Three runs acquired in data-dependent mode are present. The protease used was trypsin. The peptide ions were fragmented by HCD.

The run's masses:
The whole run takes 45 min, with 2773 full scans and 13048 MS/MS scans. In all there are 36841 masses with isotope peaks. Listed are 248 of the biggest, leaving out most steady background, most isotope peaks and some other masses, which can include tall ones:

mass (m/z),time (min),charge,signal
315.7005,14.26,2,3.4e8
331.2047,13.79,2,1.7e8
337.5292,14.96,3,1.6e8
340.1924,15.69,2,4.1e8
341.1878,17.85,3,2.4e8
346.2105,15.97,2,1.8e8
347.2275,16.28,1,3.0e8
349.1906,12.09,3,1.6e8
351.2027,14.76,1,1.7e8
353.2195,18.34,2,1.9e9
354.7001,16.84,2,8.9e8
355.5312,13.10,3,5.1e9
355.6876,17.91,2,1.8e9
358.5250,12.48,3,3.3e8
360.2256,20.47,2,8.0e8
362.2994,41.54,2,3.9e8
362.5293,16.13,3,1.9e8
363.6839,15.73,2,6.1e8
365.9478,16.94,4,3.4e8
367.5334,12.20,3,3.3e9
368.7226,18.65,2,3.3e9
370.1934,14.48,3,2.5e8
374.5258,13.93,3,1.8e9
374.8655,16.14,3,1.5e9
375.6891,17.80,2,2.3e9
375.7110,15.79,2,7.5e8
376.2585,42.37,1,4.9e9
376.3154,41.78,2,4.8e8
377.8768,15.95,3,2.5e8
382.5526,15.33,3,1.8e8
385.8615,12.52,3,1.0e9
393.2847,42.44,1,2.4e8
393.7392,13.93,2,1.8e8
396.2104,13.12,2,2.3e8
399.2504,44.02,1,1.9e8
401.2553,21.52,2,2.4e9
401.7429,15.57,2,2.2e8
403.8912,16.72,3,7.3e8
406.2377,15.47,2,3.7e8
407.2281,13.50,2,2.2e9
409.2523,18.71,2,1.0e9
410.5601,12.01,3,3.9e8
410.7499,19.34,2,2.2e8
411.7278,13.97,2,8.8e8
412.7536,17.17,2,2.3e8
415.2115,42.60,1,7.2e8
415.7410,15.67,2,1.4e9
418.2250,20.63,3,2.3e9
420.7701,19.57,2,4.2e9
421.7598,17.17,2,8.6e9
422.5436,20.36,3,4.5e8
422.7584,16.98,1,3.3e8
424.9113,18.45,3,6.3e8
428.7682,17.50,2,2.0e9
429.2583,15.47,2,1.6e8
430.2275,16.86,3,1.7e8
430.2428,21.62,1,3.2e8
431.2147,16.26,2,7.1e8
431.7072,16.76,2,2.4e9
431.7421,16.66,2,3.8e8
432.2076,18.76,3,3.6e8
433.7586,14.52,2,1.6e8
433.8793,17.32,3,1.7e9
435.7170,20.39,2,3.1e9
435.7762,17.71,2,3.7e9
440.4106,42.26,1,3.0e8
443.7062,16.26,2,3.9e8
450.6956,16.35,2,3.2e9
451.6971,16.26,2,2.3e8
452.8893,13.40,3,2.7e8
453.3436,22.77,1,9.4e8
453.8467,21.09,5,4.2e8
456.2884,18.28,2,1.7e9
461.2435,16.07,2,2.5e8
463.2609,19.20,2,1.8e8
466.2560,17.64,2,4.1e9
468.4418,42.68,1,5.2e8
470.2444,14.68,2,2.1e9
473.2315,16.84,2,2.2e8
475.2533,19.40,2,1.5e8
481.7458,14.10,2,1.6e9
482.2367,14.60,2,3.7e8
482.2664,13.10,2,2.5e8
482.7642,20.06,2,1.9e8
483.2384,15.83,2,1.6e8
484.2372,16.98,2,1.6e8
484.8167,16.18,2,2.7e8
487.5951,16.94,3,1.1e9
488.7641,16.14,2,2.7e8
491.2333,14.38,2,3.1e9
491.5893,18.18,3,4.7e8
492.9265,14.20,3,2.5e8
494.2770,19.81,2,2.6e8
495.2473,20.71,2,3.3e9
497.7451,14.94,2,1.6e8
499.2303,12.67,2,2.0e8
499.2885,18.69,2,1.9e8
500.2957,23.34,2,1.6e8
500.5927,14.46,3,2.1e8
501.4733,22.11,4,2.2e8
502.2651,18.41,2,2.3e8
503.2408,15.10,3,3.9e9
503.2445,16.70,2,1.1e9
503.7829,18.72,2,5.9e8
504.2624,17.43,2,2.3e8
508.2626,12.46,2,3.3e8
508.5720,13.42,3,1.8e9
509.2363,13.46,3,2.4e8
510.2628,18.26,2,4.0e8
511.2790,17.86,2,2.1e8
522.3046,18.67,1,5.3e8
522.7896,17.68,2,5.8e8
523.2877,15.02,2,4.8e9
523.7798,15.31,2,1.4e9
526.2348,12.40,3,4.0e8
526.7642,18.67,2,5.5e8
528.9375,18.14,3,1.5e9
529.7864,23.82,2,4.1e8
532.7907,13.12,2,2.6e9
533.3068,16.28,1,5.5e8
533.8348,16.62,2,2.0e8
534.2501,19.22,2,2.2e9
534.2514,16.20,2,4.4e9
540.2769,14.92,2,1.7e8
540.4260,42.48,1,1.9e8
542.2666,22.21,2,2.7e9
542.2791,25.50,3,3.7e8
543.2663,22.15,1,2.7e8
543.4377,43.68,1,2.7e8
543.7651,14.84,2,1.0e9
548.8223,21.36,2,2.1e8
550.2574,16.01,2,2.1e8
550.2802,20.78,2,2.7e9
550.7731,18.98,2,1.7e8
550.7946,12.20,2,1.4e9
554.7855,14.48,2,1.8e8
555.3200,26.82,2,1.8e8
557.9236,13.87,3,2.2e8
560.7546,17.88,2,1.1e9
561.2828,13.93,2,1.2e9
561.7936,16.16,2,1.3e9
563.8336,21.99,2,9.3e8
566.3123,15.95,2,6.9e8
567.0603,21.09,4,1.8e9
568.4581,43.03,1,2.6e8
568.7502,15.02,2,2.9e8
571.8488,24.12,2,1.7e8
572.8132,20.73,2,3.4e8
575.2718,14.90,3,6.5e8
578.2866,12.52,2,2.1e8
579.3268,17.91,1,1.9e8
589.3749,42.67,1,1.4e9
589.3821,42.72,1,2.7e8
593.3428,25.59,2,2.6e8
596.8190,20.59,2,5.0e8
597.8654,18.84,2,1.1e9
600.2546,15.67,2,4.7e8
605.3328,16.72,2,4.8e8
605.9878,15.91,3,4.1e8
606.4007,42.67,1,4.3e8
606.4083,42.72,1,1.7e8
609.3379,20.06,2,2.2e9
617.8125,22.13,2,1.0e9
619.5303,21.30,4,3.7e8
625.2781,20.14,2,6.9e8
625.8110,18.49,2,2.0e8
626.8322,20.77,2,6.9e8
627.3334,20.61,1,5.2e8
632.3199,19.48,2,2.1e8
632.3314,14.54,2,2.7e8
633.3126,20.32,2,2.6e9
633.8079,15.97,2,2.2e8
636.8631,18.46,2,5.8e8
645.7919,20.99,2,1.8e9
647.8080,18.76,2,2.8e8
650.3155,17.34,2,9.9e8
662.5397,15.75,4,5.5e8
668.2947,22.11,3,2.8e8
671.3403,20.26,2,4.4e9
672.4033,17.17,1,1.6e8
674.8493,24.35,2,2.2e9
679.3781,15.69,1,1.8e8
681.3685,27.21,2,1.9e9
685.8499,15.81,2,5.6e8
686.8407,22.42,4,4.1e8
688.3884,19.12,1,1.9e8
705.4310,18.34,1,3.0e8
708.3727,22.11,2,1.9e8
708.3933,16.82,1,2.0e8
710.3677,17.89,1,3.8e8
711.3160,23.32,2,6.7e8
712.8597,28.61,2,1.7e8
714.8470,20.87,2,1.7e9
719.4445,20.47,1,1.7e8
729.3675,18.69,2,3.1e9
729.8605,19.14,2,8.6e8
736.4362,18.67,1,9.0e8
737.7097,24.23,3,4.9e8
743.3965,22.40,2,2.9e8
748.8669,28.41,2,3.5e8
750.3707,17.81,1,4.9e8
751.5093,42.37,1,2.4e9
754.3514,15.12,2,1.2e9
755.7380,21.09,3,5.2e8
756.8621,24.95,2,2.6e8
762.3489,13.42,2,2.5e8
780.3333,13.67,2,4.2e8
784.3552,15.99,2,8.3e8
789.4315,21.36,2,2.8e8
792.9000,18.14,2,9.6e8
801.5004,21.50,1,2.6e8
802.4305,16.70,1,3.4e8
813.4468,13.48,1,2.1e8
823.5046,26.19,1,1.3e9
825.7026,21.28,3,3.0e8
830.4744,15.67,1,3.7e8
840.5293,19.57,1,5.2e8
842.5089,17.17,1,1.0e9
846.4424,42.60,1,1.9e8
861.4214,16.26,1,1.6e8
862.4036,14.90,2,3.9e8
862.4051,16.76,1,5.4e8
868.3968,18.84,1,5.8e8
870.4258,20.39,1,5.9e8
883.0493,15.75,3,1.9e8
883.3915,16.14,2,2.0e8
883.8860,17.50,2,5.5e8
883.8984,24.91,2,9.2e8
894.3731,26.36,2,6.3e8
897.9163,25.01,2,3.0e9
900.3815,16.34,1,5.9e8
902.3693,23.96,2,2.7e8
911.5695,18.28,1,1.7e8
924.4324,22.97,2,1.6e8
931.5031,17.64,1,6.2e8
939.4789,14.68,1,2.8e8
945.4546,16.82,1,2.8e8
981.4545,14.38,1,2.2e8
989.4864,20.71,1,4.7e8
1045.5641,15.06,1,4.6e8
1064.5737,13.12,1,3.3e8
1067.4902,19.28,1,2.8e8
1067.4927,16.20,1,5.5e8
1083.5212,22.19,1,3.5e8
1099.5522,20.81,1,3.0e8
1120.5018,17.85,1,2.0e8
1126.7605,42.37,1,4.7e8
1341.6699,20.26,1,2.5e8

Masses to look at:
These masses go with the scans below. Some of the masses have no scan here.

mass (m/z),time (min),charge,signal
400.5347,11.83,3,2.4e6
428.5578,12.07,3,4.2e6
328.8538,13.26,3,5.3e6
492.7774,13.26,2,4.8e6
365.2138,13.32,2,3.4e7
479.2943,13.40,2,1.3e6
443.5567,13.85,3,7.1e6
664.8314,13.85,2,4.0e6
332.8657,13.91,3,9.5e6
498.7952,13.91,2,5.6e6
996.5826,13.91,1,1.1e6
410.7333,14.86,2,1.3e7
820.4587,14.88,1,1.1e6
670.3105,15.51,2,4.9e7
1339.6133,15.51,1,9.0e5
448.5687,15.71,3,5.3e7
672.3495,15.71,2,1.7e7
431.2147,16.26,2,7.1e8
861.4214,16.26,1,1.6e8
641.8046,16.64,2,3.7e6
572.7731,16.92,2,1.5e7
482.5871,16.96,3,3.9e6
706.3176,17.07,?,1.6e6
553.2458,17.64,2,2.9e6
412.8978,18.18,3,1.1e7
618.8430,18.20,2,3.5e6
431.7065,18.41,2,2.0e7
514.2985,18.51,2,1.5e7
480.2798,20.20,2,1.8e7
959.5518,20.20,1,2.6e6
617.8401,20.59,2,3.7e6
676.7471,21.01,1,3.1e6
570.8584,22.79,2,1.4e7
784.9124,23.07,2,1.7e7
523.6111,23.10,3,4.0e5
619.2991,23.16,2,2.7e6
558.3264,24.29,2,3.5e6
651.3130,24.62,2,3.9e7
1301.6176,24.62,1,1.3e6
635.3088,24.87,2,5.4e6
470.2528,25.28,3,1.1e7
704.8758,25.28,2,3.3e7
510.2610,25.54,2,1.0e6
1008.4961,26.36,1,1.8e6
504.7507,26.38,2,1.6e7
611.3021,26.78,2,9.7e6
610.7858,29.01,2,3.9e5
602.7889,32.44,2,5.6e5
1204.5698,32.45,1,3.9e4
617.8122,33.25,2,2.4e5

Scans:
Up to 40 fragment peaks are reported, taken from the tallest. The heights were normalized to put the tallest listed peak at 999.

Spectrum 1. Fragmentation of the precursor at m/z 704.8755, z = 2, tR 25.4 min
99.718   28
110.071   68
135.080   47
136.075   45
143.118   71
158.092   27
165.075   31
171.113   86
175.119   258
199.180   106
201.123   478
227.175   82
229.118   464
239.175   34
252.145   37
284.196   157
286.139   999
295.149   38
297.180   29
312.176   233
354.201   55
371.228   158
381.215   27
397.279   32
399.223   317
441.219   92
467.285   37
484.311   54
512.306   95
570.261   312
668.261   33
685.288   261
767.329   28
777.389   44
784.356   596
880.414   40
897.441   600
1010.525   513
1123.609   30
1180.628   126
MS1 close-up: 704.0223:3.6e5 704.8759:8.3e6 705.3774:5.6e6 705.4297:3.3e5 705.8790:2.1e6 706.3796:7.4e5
Matched peaks: imm(H) = 110.071, LG-28 internal = 143.118, y1-17 = 158.092, LG internal = 171.113, y1 = 175.119, LL-28 internal = 199.180, a2 = 201.123, LL internal = 227.175, b2 = 229.118, LGL internal = 284.196, b3 = 286.139, y2-17 = 295.149, y2 = 312.176, a4 = 371.228, b4-18 = 381.215, LGLL internal = 397.279, b4 = 399.223, y3 = 441.219, a5 = 484.311, b5 = 512.306, y4 = 570.261, y5-17 = 668.261, y5 = 685.288, y6-17 = 767.329, y6 = 784.356, y7-17 = 880.414, y7 = 897.441, y8 = 1010.525, y9 = 1123.609, y10 = 1180.628
Peptide candidates:
- DLGLLIVDEEHR | 0.99

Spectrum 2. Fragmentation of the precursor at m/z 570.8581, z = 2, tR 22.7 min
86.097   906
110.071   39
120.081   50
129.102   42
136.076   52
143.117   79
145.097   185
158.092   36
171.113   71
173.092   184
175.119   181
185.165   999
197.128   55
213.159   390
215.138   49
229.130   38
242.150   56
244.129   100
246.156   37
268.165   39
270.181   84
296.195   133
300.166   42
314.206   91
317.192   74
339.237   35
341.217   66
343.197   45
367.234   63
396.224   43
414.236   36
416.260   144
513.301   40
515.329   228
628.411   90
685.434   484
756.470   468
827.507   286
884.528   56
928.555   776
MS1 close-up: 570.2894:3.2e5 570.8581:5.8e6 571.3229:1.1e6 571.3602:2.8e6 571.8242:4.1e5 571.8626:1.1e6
Matched peaks: imm(L/I) = 86.097, GL-28 internal = 143.117, TA-28 internal = 145.097, y1-17 = 158.092, GL internal = 171.113, TA internal = 173.092, y1 = 175.119, a2 = 185.165, IT-18 internal = 197.128, b2 = 213.159, IT internal = 215.138, y2-17 = 229.130, AGL internal = 242.150, TAA internal = 244.129, y2 = 246.156, GLV internal = 270.181, b3-18 = 296.195, y3-17 = 300.166, b3 = 314.206, y3 = 317.192, AGLV internal = 341.217, b4-18 = 367.234, y4 = 416.260, b6 = 513.301, y5 = 515.329, y6 = 628.411, y7 = 685.434, y8 = 756.470, y9 = 827.507, y10 = 928.555
Peptide candidates:
- VITAAGLVVAAR | 0.99

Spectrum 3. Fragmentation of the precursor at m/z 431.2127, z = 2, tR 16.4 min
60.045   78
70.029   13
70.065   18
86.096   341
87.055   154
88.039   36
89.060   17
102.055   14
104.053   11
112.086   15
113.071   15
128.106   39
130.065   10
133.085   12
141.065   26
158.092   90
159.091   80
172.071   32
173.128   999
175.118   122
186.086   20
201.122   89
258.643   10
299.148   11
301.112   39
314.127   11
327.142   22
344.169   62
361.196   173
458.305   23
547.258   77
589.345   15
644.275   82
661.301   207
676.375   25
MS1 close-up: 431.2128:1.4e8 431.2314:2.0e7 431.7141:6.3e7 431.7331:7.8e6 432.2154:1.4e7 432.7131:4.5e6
Matched peaks: a1 = 60.045, imm(L/I) = 86.096, imm(N) = 87.055, imm(E) = 102.055, imm(R-17) = 112.086, y1-17 = 158.092, imm(W) = 159.091, NG internal = 172.071, a2 = 173.128, y1 = 175.118, b2 = 201.122, NGE internal = 301.112, y2-17 = 344.169, y2 = 361.196, y4 = 547.258, y5-17 = 644.275, y5 = 661.301
Peptide candidates:
- SLNGEWR | 0.98

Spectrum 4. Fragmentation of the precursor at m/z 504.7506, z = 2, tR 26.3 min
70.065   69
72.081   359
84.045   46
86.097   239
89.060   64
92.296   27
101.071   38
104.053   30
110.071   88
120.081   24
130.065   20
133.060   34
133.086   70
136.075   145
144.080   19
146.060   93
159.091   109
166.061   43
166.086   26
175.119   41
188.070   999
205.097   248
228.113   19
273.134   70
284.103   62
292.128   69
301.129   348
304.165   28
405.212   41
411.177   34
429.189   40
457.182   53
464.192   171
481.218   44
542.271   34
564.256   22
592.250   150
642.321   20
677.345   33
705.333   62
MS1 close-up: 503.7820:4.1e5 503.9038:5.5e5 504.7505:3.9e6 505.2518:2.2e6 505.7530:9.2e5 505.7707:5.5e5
Matched peaks: imm(V) = 72.081, imm(Q-17) = 84.045, imm(L/I) = 86.097, imm(Q) = 101.071, imm(H) = 110.071, imm(Y) = 136.075, imm(W) = 159.091, y1 = 205.097, a2 = 273.134, YQ internal = 292.128, b2 = 301.129, y2 = 304.165, YQL internal = 405.212, HYQ internal = 429.189, b3 = 464.192, HYQL internal = 542.271, a4 = 564.256, b4 = 592.250, b5 = 705.333
Peptide candidates:
- YHYQLVW | 0.99

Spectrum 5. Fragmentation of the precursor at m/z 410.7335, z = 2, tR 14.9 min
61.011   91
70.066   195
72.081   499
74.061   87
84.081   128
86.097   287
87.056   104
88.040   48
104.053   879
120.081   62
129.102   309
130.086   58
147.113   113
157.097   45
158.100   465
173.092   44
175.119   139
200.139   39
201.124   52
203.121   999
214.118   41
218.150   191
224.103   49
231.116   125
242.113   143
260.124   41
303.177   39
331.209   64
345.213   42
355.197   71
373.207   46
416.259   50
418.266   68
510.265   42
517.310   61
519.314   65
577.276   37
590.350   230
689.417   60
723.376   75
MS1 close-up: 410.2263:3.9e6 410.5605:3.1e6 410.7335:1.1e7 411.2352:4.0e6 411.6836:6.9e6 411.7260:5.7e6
Matched peaks: imm(V) = 72.081, imm(T) = 74.061, imm(K-17) = 84.081, imm(L/I) = 86.097, imm(M) = 104.053, y1-18 = 129.102, y1-17 = 130.086, y1 = 147.113, AT internal = 173.092, y2-18 = 200.139, y2-17 = 201.124, a2 = 203.121, y2 = 218.150, b2 = 231.116, ATS-18 internal = 242.113, ATS internal = 260.124, y7^2 = 345.213, ATSL internal = 373.207, y4 = 418.266, y5 = 519.314, y6 = 590.350, y7 = 689.417
Peptide candidates:
- MVATSLAK | 0.99

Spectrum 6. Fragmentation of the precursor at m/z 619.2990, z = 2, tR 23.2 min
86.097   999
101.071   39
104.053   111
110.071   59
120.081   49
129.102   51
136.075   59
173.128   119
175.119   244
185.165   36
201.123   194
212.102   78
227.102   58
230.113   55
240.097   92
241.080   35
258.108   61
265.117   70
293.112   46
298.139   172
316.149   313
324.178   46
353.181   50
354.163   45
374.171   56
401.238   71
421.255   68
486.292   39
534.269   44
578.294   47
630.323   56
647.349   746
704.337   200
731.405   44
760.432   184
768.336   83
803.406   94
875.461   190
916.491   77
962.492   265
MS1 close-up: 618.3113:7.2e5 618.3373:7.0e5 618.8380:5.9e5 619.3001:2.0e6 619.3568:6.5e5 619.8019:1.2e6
Matched peaks: imm(L/I) = 86.097, a1 = 101.071, imm(M) = 104.053, y1 = 175.119, a2 = 230.113, b2-18 = 240.097, b2-17 = 241.080, b2 = 258.108, b3-18 = 353.181, b3-17 = 354.163, y4 = 534.269, y6-64 = 704.337, y6 = 768.336, y7-64 = 803.406, y8-64 = 916.491
Peptide candidates:
- QELVSM[Oxidation]LMDR | 0.85

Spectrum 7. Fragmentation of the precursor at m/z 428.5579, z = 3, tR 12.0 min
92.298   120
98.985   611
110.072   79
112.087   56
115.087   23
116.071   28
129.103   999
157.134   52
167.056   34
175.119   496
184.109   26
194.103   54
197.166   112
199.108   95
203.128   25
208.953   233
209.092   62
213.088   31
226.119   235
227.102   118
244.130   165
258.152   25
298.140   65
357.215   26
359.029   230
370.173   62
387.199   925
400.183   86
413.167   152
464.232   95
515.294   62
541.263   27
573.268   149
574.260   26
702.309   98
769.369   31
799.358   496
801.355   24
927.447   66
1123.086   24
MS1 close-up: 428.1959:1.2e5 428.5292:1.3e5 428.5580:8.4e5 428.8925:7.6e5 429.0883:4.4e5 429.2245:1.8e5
Matched peaks: imm(R-17) = 112.087, y1 = 175.119, y3^2 = 194.103, PE-28 internal = 199.108, PE-18 internal = 209.092, DP internal = 213.088, PE internal = 227.102, DK internal = 244.130, PEA internal = 298.140, b3 = 357.215, y3-17 = 370.173, y3 = 387.199, y7^2 = 400.183, PEAD internal = 413.167, y8^2 = 464.232, y5 = 573.268, y6 = 702.309, y7 = 799.358, y8 = 927.447
Peptide candidates:
- KIDKPEADPDR | 0.70
- KDIKPEADPDR | 0.30

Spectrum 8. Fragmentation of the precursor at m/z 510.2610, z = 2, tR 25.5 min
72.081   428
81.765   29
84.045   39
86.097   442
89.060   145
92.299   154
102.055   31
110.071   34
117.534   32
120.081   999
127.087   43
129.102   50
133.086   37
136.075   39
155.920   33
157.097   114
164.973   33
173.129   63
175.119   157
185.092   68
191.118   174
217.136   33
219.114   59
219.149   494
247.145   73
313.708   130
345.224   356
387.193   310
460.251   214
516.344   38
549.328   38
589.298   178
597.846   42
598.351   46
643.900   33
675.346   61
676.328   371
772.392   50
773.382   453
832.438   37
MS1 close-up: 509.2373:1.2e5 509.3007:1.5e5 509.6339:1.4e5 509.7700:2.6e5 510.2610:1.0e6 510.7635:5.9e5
Matched peaks: -
Peptide candidates: no reliable match

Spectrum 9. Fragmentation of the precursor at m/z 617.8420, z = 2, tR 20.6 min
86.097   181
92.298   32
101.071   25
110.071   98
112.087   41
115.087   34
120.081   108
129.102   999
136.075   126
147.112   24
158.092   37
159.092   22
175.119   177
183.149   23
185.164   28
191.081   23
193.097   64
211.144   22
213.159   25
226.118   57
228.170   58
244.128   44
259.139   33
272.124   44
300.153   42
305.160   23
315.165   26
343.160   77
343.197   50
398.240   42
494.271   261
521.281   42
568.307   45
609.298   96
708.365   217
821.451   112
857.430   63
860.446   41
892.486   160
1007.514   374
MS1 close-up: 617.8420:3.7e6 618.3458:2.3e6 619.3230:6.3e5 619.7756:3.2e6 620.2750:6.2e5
Matched peaks: imm(L/I) = 86.097, imm(R-17) = 112.087, imm(F) = 120.081, y1-17 = 158.092, y1 = 175.119, IV-28 internal = 185.164, b2-17 = 211.144, IV internal = 213.159, b2 = 228.170, KD internal = 244.128, y2-17 = 259.139, DAI internal = 300.153, KDA internal = 315.165, b3 = 343.197, y4 = 494.271, y10^2 = 568.307, y5 = 609.298, y6 = 708.365, y7 = 821.451, y8 = 892.486, y9 = 1007.514
Peptide candidates:
- VKDAIVDAFTR | 0.99

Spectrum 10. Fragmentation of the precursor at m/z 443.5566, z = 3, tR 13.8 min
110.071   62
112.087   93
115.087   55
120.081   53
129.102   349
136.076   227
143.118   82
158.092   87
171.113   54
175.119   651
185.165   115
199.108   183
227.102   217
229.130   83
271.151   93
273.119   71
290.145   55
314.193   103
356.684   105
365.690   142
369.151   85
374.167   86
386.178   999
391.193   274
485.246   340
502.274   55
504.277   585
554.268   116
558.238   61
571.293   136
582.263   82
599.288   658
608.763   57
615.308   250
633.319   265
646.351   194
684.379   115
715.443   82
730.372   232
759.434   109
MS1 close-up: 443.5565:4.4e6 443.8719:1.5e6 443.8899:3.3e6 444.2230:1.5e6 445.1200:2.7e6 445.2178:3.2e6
Matched peaks: imm(R-17) = 112.087, y1-17 = 158.092, y1 = 175.119, PE-28 internal = 199.108, PE internal = 227.102, b2 = 271.151, y2-17 = 273.119, y2 = 290.145, y6-18^2 = 356.684, y6^2 = 365.690, b3-17 = 369.151, y3-17 = 374.167, b3 = 386.178, y3 = 391.193, b4 = 485.246, y4 = 504.277, a5 = 571.293, b5-17 = 582.263, b5 = 599.288, y5-18 = 615.308, y5 = 633.319, y6 = 730.372
Peptide candidates:
- RNDVNPEITDR | 0.99

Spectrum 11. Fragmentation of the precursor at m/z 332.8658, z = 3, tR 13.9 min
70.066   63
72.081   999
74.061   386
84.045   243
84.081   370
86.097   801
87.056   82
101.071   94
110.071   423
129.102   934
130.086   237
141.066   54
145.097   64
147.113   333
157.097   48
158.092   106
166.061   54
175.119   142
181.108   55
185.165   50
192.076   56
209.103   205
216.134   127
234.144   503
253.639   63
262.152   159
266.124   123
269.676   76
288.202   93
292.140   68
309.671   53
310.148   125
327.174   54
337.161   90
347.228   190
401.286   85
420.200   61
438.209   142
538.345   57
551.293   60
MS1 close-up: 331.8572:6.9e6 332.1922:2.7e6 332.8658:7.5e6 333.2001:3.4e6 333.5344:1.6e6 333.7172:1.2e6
Matched peaks: imm(V) = 72.081, y1^2 = 74.061, imm(Q-17) = 84.045, imm(K-17) = 84.081, imm(L/I) = 86.097, imm(Q) = 101.071, imm(H) = 110.071, y1-18 = 129.102, y1-17 = 130.086, a2 = 145.097, y1 = 147.113, AH-28 internal = 181.108, AH internal = 209.103, y2-18 = 216.134, y2 = 234.144, HQ internal = 266.124, b3-18 = 292.140, b3 = 310.148, AHQ internal = 337.161, y3 = 347.228, b4-18 = 420.200, b4 = 438.209, b5 = 551.293
Peptide candidates:
- TAHQLVLSK | 0.99

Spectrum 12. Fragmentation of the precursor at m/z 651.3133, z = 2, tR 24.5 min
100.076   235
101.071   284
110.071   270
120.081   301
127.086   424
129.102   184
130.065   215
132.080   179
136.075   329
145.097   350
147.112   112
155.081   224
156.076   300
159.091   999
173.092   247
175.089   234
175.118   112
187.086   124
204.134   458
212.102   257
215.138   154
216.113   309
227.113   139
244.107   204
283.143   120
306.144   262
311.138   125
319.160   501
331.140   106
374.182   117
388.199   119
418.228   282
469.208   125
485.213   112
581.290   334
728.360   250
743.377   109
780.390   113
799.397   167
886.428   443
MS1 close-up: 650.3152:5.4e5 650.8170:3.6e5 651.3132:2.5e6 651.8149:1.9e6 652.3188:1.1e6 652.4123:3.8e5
Matched peaks: imm(F) = 120.081, y1-18 = 129.102, imm(Y) = 136.075, a2 = 145.097, y1 = 147.112, b2-18 = 155.081, imm(W) = 159.091, b2 = 173.092, y2 = 204.134, b3-18 = 212.102, GW-28 internal = 216.113, GW internal = 244.107, FY-28 internal = 283.143, SAF internal = 306.144, FY internal = 311.138, y3 = 319.160, GWS internal = 331.140, y4 = 418.228, SAFY internal = 469.208, b5-18 = 485.213, y5 = 581.290, y6 = 728.360, y7 = 799.397, y8 = 886.428
Peptide candidates:
- ATGWSAFYVDGK | 0.99

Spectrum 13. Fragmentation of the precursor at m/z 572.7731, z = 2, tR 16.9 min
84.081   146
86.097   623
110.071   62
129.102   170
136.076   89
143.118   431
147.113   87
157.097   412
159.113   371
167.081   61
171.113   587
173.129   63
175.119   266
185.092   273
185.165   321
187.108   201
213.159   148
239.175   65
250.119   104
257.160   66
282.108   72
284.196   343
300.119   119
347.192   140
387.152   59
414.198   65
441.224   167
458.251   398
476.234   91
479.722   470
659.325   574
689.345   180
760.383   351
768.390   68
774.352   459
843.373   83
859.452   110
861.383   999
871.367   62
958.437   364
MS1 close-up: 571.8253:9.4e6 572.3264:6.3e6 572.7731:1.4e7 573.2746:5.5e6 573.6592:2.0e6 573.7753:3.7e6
Matched peaks: SP-28 internal = 157.097, a2 = 159.113, SP-18 internal = 167.081, y1 = 175.119, SP internal = 185.092, b2 = 187.108, PSD-18 internal = 282.108, PSD internal = 300.119, SPSD internal = 387.152, y3-17 = 441.224, y3 = 458.251, y8^2 = 479.722, y5 = 659.325, y6 = 774.352, y7-18 = 843.373, y7 = 861.383, y8 = 958.437
Peptide candidates:
- VSPSDSNPWR | 0.99
Another precursor seems to contribute: AVLVAGGVEAEK (2+), giving y1 = 147.113, b2 = 171.113, b3 = 284.196, y3 = 347.192, y4 = 476.234, y7 = 689.345, y8 = 760.383, y9 = 859.452

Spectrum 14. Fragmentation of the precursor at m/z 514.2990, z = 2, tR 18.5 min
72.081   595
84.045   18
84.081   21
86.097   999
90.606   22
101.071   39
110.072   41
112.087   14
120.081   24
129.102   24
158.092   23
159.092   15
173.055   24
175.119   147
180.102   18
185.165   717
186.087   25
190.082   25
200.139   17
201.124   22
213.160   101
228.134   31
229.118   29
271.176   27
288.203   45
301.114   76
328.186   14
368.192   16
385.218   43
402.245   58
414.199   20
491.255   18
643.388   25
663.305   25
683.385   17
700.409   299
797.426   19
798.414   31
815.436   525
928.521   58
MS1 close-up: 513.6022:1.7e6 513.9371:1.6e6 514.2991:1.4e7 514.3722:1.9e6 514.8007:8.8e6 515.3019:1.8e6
Matched peaks: imm(V) = 72.081, imm(Q-17) = 84.045, imm(L/I) = 86.097, imm(Q) = 101.071, imm(R-17) = 112.087, y1-17 = 158.092, DG internal = 173.055, y1 = 175.119, a2 = 185.165, GQ internal = 186.087, IN-28 internal = 200.139, ID-28 internal = 201.124, b2 = 213.160, IN internal = 228.134, ID internal = 229.118, y2-17 = 271.176, y2 = 288.203, DGQ internal = 301.114, b3 = 328.186, y3-17 = 385.218, y3 = 402.245, IDGQ internal = 414.199, y5 = 643.388, y6-17 = 683.385, y6 = 700.409, y7-18 = 797.426, y7-17 = 798.414, y7 = 815.436, y8 = 928.521
Peptide candidates:
- VIDGQINLR | 0.99

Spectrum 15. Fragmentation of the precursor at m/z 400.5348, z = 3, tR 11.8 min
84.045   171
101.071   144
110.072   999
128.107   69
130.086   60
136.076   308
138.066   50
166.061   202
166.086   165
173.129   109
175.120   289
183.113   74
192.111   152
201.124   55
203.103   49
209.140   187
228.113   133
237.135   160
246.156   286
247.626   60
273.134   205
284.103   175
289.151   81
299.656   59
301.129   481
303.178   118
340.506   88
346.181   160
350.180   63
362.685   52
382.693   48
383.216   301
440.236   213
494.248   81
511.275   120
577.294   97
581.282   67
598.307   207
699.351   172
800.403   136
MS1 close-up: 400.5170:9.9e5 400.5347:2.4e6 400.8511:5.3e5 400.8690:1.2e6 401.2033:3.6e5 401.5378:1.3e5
Matched peaks: imm(Q-17) = 84.045, imm(Q) = 101.071, imm(H) = 110.072, imm(Y) = 136.076, VT-28 internal = 173.129, y1 = 175.120, VT-18 internal = 183.113, y3^2 = 192.111, VT internal = 201.124, TT internal = 203.103, HV-28 internal = 209.140, HV internal = 237.135, y2 = 246.156, y4-17^2 = 247.626, a2 = 273.134, y5^2 = 299.656, b2 = 301.129, y9^3 = 346.181, y6^2 = 350.180, y3 = 383.216, y4-17 = 494.248, y4 = 511.275, y5-17 = 581.282, y5 = 598.307, y6 = 699.351, y7 = 800.403
Peptide candidates:
- YHVTTSQHAR | 0.99

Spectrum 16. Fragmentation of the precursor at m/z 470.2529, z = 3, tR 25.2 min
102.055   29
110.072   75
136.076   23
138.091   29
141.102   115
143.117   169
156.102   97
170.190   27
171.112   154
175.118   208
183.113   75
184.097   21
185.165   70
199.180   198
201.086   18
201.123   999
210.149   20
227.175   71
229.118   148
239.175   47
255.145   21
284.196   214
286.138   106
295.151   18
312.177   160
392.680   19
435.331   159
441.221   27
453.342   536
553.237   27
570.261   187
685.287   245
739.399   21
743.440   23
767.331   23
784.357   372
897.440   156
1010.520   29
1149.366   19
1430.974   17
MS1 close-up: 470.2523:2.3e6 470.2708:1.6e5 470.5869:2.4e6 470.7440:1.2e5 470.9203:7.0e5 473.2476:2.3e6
The same neutral mass as scan 1, in a different charge state and at about the same time. The peaks in common include scan 1's y1, y2, y3, y4, y5, y6, y7 and y8.
Matched peaks: imm(E) = 102.055, imm(H) = 110.072, LG-28 internal = 143.117, LG internal = 171.112, y1 = 175.118, LL-28 internal = 199.180, a2 = 201.123, LL internal = 227.175, b2 = 229.118, LGL internal = 284.196, b3 = 286.138, y2-17 = 295.151, y2 = 312.177, y6^2 = 392.680, y3 = 441.221, y4-17 = 553.237, y4 = 570.261, y5 = 685.287, y6-17 = 767.331, y6 = 784.357, y7 = 897.440, y8 = 1010.520
Peptide candidates:
- DLGLLIVDEEHR | 0.99

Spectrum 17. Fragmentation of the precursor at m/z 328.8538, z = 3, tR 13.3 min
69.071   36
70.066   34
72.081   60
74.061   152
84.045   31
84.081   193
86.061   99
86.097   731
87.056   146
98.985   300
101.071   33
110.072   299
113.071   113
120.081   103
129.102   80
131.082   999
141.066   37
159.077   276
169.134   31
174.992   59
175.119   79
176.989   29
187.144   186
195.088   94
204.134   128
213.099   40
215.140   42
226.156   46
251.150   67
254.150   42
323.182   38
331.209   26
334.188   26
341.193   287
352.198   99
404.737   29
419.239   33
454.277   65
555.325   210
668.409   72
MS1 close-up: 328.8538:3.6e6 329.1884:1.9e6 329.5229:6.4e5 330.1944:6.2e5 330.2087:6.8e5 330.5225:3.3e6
Matched peaks: y1^2 = 74.061, imm(K-17) = 84.081, imm(L/I) = 86.097, imm(H) = 110.072, y1-18 = 129.102, a2 = 131.082, b2-18 = 141.066, b2 = 159.077, TI-28 internal = 187.144, HG internal = 195.088, y2 = 204.134, TI internal = 215.140, LH internal = 251.150, parent-17^3 = 323.182, TLH-18 internal = 334.188, y3 = 341.193, TLH internal = 352.198, y8-18^2 = 404.737, y4 = 454.277, y5 = 555.325, y6 = 668.409
Peptide candidates:
- SAGTITLHGK | 0.99

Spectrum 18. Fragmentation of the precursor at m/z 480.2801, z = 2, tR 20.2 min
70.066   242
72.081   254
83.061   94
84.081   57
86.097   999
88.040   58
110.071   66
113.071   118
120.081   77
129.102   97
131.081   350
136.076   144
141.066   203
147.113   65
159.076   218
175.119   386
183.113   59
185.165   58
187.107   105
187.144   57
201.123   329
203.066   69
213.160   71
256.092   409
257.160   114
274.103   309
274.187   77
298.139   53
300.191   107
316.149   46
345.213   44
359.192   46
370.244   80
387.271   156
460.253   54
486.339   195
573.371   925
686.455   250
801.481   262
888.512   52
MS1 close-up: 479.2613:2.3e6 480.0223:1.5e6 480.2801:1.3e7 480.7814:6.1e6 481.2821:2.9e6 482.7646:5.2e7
Matched peaks: imm(V) = 72.081, imm(L/I) = 86.097, imm(D) = 88.040, a2 = 131.081, b2-18 = 141.066, b2 = 159.076, y1 = 175.119, IS-18 internal = 183.113, VL-28 internal = 185.165, SV internal = 187.107, IS internal = 201.123, SD internal = 203.066, VL internal = 213.160, b3-18 = 256.092, y2-17 = 257.160, b3 = 274.103, y2 = 274.187, SDI-18 internal = 298.139, ISV internal = 300.191, SDI internal = 316.149, y3-17 = 370.244, y3 = 387.271, y4 = 486.339, y5 = 573.371, y6 = 686.455, y7 = 801.481, y8 = 888.512
Peptide candidates:
- ASDISVLVR | 0.99

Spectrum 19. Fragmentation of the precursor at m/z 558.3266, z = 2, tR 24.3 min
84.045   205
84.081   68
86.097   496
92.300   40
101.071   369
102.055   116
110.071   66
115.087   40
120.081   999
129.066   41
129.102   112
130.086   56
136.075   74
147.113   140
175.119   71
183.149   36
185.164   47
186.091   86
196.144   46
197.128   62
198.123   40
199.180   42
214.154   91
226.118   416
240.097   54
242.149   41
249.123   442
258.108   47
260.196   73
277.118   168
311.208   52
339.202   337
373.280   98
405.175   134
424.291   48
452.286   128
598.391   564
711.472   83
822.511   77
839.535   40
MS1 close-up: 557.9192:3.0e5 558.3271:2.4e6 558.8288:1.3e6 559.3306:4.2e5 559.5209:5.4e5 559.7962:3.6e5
Matched peaks: imm(E-18) = 84.045, imm(K-17) = 84.081, imm(L/I) = 86.097, imm(Q) = 101.071, imm(E) = 102.055, imm(F) = 120.081, y1-18 = 129.102, y1-17 = 130.086, y1 = 147.113, PQ-28 internal = 198.123, QI-28 internal = 214.154, PQ internal = 226.118, EQ-18 internal = 240.097, QI internal = 242.149, a2 = 249.123, EQ internal = 258.108, y2 = 260.196, b2 = 277.118, QIP internal = 339.202, y3 = 373.280, b3 = 405.175, IPQI internal = 452.286, y5 = 598.391, y6 = 711.472, y7-17 = 822.511, y7 = 839.535
Peptide candidates:
- FEQIPQILK | 0.99

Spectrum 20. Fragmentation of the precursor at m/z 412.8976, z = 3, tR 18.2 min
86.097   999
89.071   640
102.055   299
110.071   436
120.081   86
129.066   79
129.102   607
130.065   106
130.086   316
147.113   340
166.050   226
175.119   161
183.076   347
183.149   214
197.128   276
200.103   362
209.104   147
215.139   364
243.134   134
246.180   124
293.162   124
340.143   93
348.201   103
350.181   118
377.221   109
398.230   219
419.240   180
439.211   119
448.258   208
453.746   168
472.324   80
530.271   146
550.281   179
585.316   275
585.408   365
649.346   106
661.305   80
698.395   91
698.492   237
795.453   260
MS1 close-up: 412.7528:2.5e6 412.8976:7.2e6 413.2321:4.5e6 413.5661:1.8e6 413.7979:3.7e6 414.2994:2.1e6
Matched peaks: imm(L/I) = 86.097, imm(E) = 102.055, imm(H) = 110.071, y1-18 = 129.102, y1-17 = 130.086, y1 = 147.113, b2-17 = 183.076, b2 = 200.103, HA internal = 209.104, IE-28 internal = 215.139, IE internal = 243.134, y2 = 246.180, y5^2 = 293.162, HAM internal = 340.143, PLH internal = 348.201, y3 = 377.221, y7^2 = 398.230, PLHA internal = 419.240, HAMV internal = 439.211, y4 = 448.258, y8-18^2 = 453.746, PLHAM internal = 550.281, y5 = 585.316, PLHAMV internal = 649.346, y6 = 698.395, y7 = 795.453
Peptide candidates:
- AQIEPLHAMVK | 0.99

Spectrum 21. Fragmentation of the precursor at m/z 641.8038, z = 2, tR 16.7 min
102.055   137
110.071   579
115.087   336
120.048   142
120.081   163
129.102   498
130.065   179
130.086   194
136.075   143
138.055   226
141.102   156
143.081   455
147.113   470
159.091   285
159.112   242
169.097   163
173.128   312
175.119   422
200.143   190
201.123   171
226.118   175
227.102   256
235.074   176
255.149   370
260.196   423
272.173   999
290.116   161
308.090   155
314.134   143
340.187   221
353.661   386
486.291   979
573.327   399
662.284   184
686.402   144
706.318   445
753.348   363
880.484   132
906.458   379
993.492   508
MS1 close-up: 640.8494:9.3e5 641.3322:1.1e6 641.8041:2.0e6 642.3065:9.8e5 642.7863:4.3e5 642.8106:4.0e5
Matched peaks: imm(E) = 102.055, a2 = 115.087, y1-18 = 129.102, y1-17 = 130.086, b2 = 143.081, y1 = 147.113, b3-64 = 226.118, y2 = 260.196, b3 = 290.116, SGM[Dioxidation] internal = 308.090, SPE internal = 314.134, PEL internal = 340.187, y4 = 486.291, y5 = 573.327, y6 = 686.402, y8 = 906.458, y9 = 993.492
Peptide candidates:
- AAM[Oxidation]SGM[Dioxidation]LSPELK | 0.85

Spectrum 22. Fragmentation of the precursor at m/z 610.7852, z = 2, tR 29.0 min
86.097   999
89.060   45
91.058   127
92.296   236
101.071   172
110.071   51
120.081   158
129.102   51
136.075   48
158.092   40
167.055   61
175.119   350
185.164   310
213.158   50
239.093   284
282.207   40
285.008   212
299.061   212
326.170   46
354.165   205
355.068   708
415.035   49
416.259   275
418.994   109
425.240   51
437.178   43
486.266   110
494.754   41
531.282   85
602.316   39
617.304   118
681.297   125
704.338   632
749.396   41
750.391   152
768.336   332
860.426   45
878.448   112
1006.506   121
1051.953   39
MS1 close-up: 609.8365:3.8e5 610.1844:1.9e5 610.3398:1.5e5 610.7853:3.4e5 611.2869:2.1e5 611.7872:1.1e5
Matched peaks: imm(L/I) = 86.097, imm(Q) = 101.071, y1-17 = 158.092, y1 = 175.119, a3 = 326.170, b3 = 354.165, y3 = 437.178, y4-64 = 486.266, y5-64 = 617.304, y5 = 681.297, y6-64 = 704.338, y6 = 768.336
Peptide candidates:
- [Gln->pyro-Glu]-QELVSMLM[Oxidation]DR | 0.90
- [Gln->pyro-Glu]-QELVSM[Oxidation]LMDR | 0.10

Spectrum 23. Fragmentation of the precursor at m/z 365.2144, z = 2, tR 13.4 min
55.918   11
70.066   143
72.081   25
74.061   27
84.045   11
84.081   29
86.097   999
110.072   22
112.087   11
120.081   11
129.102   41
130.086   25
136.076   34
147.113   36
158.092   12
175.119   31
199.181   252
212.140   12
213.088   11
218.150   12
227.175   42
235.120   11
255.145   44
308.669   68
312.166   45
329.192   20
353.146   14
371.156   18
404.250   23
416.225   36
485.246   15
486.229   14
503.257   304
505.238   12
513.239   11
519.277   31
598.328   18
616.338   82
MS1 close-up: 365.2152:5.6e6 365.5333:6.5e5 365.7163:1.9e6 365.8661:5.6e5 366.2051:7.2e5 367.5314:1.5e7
Matched peaks: imm(P) = 70.066, imm(L/I) = 86.097, imm(R-17) = 112.087, y1-17 = 158.092, y1 = 175.119, a2 = 199.181, b2 = 227.175, y2-17 = 255.145, y3-17 = 312.166, y3 = 329.192, y4 = 416.225, y5-18 = 485.246, y5-17 = 486.229, y5 = 503.257, y6-18 = 598.328, y6 = 616.338
Peptide candidates:
- LLSSGPR | 0.90

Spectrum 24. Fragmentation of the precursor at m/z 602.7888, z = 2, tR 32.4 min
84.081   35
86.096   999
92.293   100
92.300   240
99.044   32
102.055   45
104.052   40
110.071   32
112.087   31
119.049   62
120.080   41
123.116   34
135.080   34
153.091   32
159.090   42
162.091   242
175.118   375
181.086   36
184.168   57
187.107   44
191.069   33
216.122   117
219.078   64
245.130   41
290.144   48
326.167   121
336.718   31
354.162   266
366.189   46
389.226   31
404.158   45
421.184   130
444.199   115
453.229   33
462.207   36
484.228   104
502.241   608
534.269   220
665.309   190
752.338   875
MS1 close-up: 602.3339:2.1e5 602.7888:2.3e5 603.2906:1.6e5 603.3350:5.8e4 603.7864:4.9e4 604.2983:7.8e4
Compared with scan 22, this peptide measures about 15.99 Da lighter. Recurring here: scan 22's b3 and y1. Moved by the same mass: scan 22's y3 to 421.184, y5 to 665.309, y6 to 752.338.
Matched peaks: imm(L/I) = 86.096, imm(E) = 102.055, imm(M) = 104.052, imm(R-17) = 112.087, y1 = 175.118, VS internal = 187.107, SM internal = 219.078, ML internal = 245.130, y2 = 290.144, a3 = 326.167, b3 = 354.162, y3-17 = 404.158, y3 = 421.184, b4 = 453.229, y4 = 534.269, y5 = 665.309, y6 = 752.338
Peptide candidates:
- [Gln->pyro-Glu]-QELVSMLMDR | 0.99

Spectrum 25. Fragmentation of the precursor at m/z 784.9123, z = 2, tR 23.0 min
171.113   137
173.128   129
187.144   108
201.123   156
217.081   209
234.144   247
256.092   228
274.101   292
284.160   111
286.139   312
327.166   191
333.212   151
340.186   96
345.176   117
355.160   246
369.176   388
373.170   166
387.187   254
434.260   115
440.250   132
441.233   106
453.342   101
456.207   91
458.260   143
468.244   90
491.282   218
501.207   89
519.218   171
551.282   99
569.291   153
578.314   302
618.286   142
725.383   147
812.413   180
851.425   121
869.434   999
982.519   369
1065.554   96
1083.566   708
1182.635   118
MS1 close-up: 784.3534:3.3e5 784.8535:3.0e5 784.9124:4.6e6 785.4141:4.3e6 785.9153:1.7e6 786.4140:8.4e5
Matched peaks: b2 = 171.113, TV-28 internal = 173.128, TV internal = 201.123, DT internal = 217.081, y2 = 234.144, GDT-18 internal = 256.092, GDT internal = 274.101, b3 = 286.139, y3 = 333.212, SGTV internal = 345.176, b4-18 = 369.176, GDTV internal = 373.170, b4 = 387.187, y4 = 434.260, b5-18 = 468.244, y5 = 491.282, b6-18 = 569.291, y6 = 578.314, y7 = 725.383, y8 = 812.413, y9-18 = 851.425, y9 = 869.434, y10 = 982.519, y11-18 = 1065.554, y11 = 1083.566, y12 = 1182.635
Peptide candidates:
- IGDTVTIGSFSGTVSK | 0.99

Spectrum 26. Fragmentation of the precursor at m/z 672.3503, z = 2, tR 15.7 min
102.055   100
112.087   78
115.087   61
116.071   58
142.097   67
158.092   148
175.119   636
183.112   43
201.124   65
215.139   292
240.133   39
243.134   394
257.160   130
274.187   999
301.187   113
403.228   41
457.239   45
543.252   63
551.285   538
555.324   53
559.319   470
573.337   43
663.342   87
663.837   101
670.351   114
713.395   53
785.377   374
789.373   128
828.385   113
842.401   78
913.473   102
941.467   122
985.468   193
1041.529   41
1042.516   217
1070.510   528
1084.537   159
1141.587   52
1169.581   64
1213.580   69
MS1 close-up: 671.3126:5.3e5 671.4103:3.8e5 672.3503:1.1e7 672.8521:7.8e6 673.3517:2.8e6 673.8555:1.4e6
Matched peaks: imm(E) = 102.055, imm(R-17) = 112.087, y1-17 = 158.092, y1 = 175.119, a2 = 215.139, b2 = 243.134, y2-17 = 257.160, y2 = 274.187, y3 = 403.228, y10^2 = 551.285, b5 = 555.324, y5 = 559.319, parent-18^2 = 663.342, parent-17^2 = 663.837, b6 = 670.351, b7 = 785.377, y7 = 789.373, b8 = 842.401, a9 = 913.473, b9 = 941.467, y9-17 = 985.468, a10 = 1042.516, b10 = 1070.510, y10-17 = 1084.537, a11 = 1141.587, b11 = 1169.581, y11-17 = 1213.580
Peptide candidates:
- IEVGRDDGVEVR | 0.99

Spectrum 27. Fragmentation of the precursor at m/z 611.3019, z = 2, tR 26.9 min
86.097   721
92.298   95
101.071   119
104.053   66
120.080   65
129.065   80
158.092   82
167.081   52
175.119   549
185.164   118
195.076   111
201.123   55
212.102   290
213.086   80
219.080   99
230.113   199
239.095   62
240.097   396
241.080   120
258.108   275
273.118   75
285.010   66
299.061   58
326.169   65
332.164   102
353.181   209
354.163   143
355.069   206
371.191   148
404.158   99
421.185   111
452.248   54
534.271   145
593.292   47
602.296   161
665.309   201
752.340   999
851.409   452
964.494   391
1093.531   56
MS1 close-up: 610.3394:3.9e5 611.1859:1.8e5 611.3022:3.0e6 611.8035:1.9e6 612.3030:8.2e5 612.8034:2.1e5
Relative to scan 6, the neutral mass is about 15.99 Da lighter. The peaks in common include scan 6's b2, y1 and y4. Moved by the same mass: scan 6's y6 to 752.340.
Matched peaks: imm(L/I) = 86.097, a1 = 101.071, imm(M) = 104.053, y1-17 = 158.092, y1 = 175.119, SM internal = 219.080, a2 = 230.113, b2-18 = 240.097, b2-17 = 241.080, b2 = 258.108, y2-17 = 273.118, SML internal = 332.164, b3-18 = 353.181, b3-17 = 354.163, b3 = 371.191, y3-17 = 404.158, y3 = 421.185, b4-18 = 452.248, y4 = 534.271, parent-18^2 = 602.296, y5 = 665.309, y6 = 752.340, y7 = 851.409, y8 = 964.494, y9 = 1093.531
Peptide candidates:
- QELVSMLMDR | 0.99

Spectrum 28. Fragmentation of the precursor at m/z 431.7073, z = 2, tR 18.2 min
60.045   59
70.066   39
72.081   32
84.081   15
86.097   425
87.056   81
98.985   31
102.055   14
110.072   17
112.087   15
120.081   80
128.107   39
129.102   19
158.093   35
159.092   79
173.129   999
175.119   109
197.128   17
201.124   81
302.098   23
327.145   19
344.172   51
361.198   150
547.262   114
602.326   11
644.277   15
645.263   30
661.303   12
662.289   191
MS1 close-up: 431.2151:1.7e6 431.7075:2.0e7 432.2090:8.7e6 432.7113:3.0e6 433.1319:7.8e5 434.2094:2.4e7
Compared with scan 3, this peptide measures about 0.99 Da heavier. Recurring here: scan 3's b2, y1, y2 and y4. Moved by the same mass: that scan's y5 to 662.289.
Matched peaks: a1 = 60.045, imm(L/I) = 86.097, imm(E) = 102.055, imm(R-17) = 112.087, y1-17 = 158.093, imm(W) = 159.092, a2 = 173.129, y1 = 175.119, b2 = 201.124, N[Deamidated]GE internal = 302.098, y2-17 = 344.172, y2 = 361.198, y4 = 547.262, y5-18 = 644.277, y5-17 = 645.263, y5 = 662.289
Peptide candidates:
- SLN[Deamidated]GEWR | 0.98

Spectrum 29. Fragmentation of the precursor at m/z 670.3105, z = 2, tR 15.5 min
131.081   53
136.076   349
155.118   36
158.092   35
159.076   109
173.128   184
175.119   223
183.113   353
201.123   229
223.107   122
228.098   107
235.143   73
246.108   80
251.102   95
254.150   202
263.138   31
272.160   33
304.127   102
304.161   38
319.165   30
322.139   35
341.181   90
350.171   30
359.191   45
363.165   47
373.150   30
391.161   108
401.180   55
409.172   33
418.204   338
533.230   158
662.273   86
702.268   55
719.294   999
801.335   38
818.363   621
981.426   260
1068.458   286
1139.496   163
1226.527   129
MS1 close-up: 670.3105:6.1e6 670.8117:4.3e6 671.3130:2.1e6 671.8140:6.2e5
Matched peaks: SA-28 internal = 131.081, imm(Y) = 136.076, y1-17 = 158.092, SA internal = 159.076, a2 = 173.128, y1 = 175.119, b2-18 = 183.113, b2 = 201.123, SY-28 internal = 223.107, SAS-18 internal = 228.098, YV-28 internal = 235.143, SAS internal = 246.108, SY internal = 251.102, b3-18 = 254.150, YV internal = 263.138, b3 = 272.160, ASY-18 internal = 304.127, y2 = 304.161, ASY internal = 322.139, b4-18 = 341.181, SYV internal = 350.171, b4 = 359.191, y3-17 = 401.180, SASY internal = 409.172, y3 = 418.204, y4 = 533.230, y5 = 662.273, y6-17 = 702.268, y6 = 719.294, y7-17 = 801.335, y7 = 818.363, y8 = 981.426, y9 = 1068.458, y10 = 1139.496, y11 = 1226.527
Peptide candidates:
- LSASYVGEDNER | 0.99

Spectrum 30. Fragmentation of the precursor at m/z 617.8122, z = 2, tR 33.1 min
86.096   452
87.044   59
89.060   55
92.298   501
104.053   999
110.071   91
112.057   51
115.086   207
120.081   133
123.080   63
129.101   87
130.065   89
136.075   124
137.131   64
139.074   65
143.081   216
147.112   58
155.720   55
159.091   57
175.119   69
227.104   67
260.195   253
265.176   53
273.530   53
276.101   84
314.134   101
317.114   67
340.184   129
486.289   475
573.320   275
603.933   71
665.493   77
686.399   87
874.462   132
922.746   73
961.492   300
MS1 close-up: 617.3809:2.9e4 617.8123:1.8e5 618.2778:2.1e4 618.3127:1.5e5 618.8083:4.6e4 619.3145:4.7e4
Against scan 21, this peptide measures about 47.98 Da lighter. Shared peaks include that scan's b2, y1, y2, y4, y5 and y6.
Matched peaks: imm(L/I) = 86.096, imm(M) = 104.053, a2 = 115.086, y1-18 = 129.101, b2 = 143.081, y1 = 147.112, y2 = 260.195, MSG internal = 276.101, SPE internal = 314.134, PEL internal = 340.184, y4 = 486.289, y5 = 573.320, y6 = 686.399, y8 = 874.462, y9 = 961.492
Peptide candidates:
- AAMSGMLSPELK | 0.99

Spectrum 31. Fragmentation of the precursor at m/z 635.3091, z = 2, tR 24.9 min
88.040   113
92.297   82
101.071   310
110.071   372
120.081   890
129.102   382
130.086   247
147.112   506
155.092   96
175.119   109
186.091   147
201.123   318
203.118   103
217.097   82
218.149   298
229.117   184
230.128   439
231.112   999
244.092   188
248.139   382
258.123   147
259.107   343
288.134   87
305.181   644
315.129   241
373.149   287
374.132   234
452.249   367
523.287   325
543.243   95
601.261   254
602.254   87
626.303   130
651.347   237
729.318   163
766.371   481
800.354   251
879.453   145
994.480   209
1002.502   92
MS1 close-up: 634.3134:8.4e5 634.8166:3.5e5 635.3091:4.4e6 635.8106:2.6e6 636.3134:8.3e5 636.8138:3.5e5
Matched peaks: imm(D) = 88.040, a1 = 101.071, imm(F) = 120.081, y1-18 = 129.102, y1-17 = 130.086, y1 = 147.112, y2-17 = 201.123, y2 = 218.149, DL internal = 229.117, DQ internal = 244.092, a2 = 248.139, b2-18 = 258.123, b2-17 = 259.107, y3 = 305.181, DQA internal = 315.129, b3-18 = 373.149, b3-17 = 374.132, y4 = 452.249, y5 = 523.287, b5-18 = 601.261, parent-18^2 = 626.303, y6 = 651.347, b6-18 = 729.318, y7 = 766.371, b7-18 = 800.354, y8 = 879.453, y9 = 994.480
Peptide candidates:
- QFDLDQAFSAK | 0.99

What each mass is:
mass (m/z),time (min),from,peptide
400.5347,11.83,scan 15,YHVTTSQHAR
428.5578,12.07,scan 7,KIDKPEADPDR (uncertain)
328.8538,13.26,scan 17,SAGTITLHGK
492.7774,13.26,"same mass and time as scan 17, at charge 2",SAGTITLHGK
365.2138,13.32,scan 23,LLSSGPR
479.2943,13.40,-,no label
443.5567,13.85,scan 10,RNDVNPEITDR
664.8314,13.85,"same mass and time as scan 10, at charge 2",RNDVNPEITDR
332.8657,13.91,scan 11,TAHQLVLSK
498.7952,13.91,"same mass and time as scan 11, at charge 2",TAHQLVLSK
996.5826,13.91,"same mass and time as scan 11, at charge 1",TAHQLVLSK
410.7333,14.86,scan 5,MVATSLAK
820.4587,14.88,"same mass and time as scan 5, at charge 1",MVATSLAK
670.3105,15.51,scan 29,LSASYVGEDNER
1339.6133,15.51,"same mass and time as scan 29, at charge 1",LSASYVGEDNER
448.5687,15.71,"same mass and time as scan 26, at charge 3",IEVGRDDGVEVR
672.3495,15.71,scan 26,IEVGRDDGVEVR
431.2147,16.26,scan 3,SLNGEWR
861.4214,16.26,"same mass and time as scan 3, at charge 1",SLNGEWR
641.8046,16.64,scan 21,AAM[Oxidation]SGM[Dioxidation]LSPELK
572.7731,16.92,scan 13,VSPSDSNPWR
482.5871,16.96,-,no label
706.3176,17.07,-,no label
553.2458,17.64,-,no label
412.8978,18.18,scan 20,AQIEPLHAMVK
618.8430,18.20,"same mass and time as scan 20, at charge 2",AQIEPLHAMVK
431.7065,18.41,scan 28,SLN[Deamidated]GEWR
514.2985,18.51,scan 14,VIDGQINLR
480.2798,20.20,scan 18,ASDISVLVR
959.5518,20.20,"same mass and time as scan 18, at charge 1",ASDISVLVR
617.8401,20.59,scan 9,VKDAIVDAFTR
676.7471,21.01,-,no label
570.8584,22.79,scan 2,VITAAGLVVAAR
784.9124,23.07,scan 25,IGDTVTIGSFSGTVSK
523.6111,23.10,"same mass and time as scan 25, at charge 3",IGDTVTIGSFSGTVSK
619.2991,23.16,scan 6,QELVSM[Oxidation]LMDR
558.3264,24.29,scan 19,FEQIPQILK
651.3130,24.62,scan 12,ATGWSAFYVDGK
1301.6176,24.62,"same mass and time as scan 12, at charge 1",ATGWSAFYVDGK
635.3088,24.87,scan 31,QFDLDQAFSAK
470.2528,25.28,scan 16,DLGLLIVDEEHR
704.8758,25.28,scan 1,DLGLLIVDEEHR
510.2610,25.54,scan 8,no label
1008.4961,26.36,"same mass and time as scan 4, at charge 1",YHYQLVW
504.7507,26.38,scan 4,YHYQLVW
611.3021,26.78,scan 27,QELVSMLMDR
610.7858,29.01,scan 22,[Gln->pyro-Glu]-QELVSMLM[Oxidation]DR (site uncertain)
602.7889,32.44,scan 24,[Gln->pyro-Glu]-QELVSMLMDR
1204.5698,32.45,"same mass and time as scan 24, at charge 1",[Gln->pyro-Glu]-QELVSMLMDR
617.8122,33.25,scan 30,AAMSGMLSPELK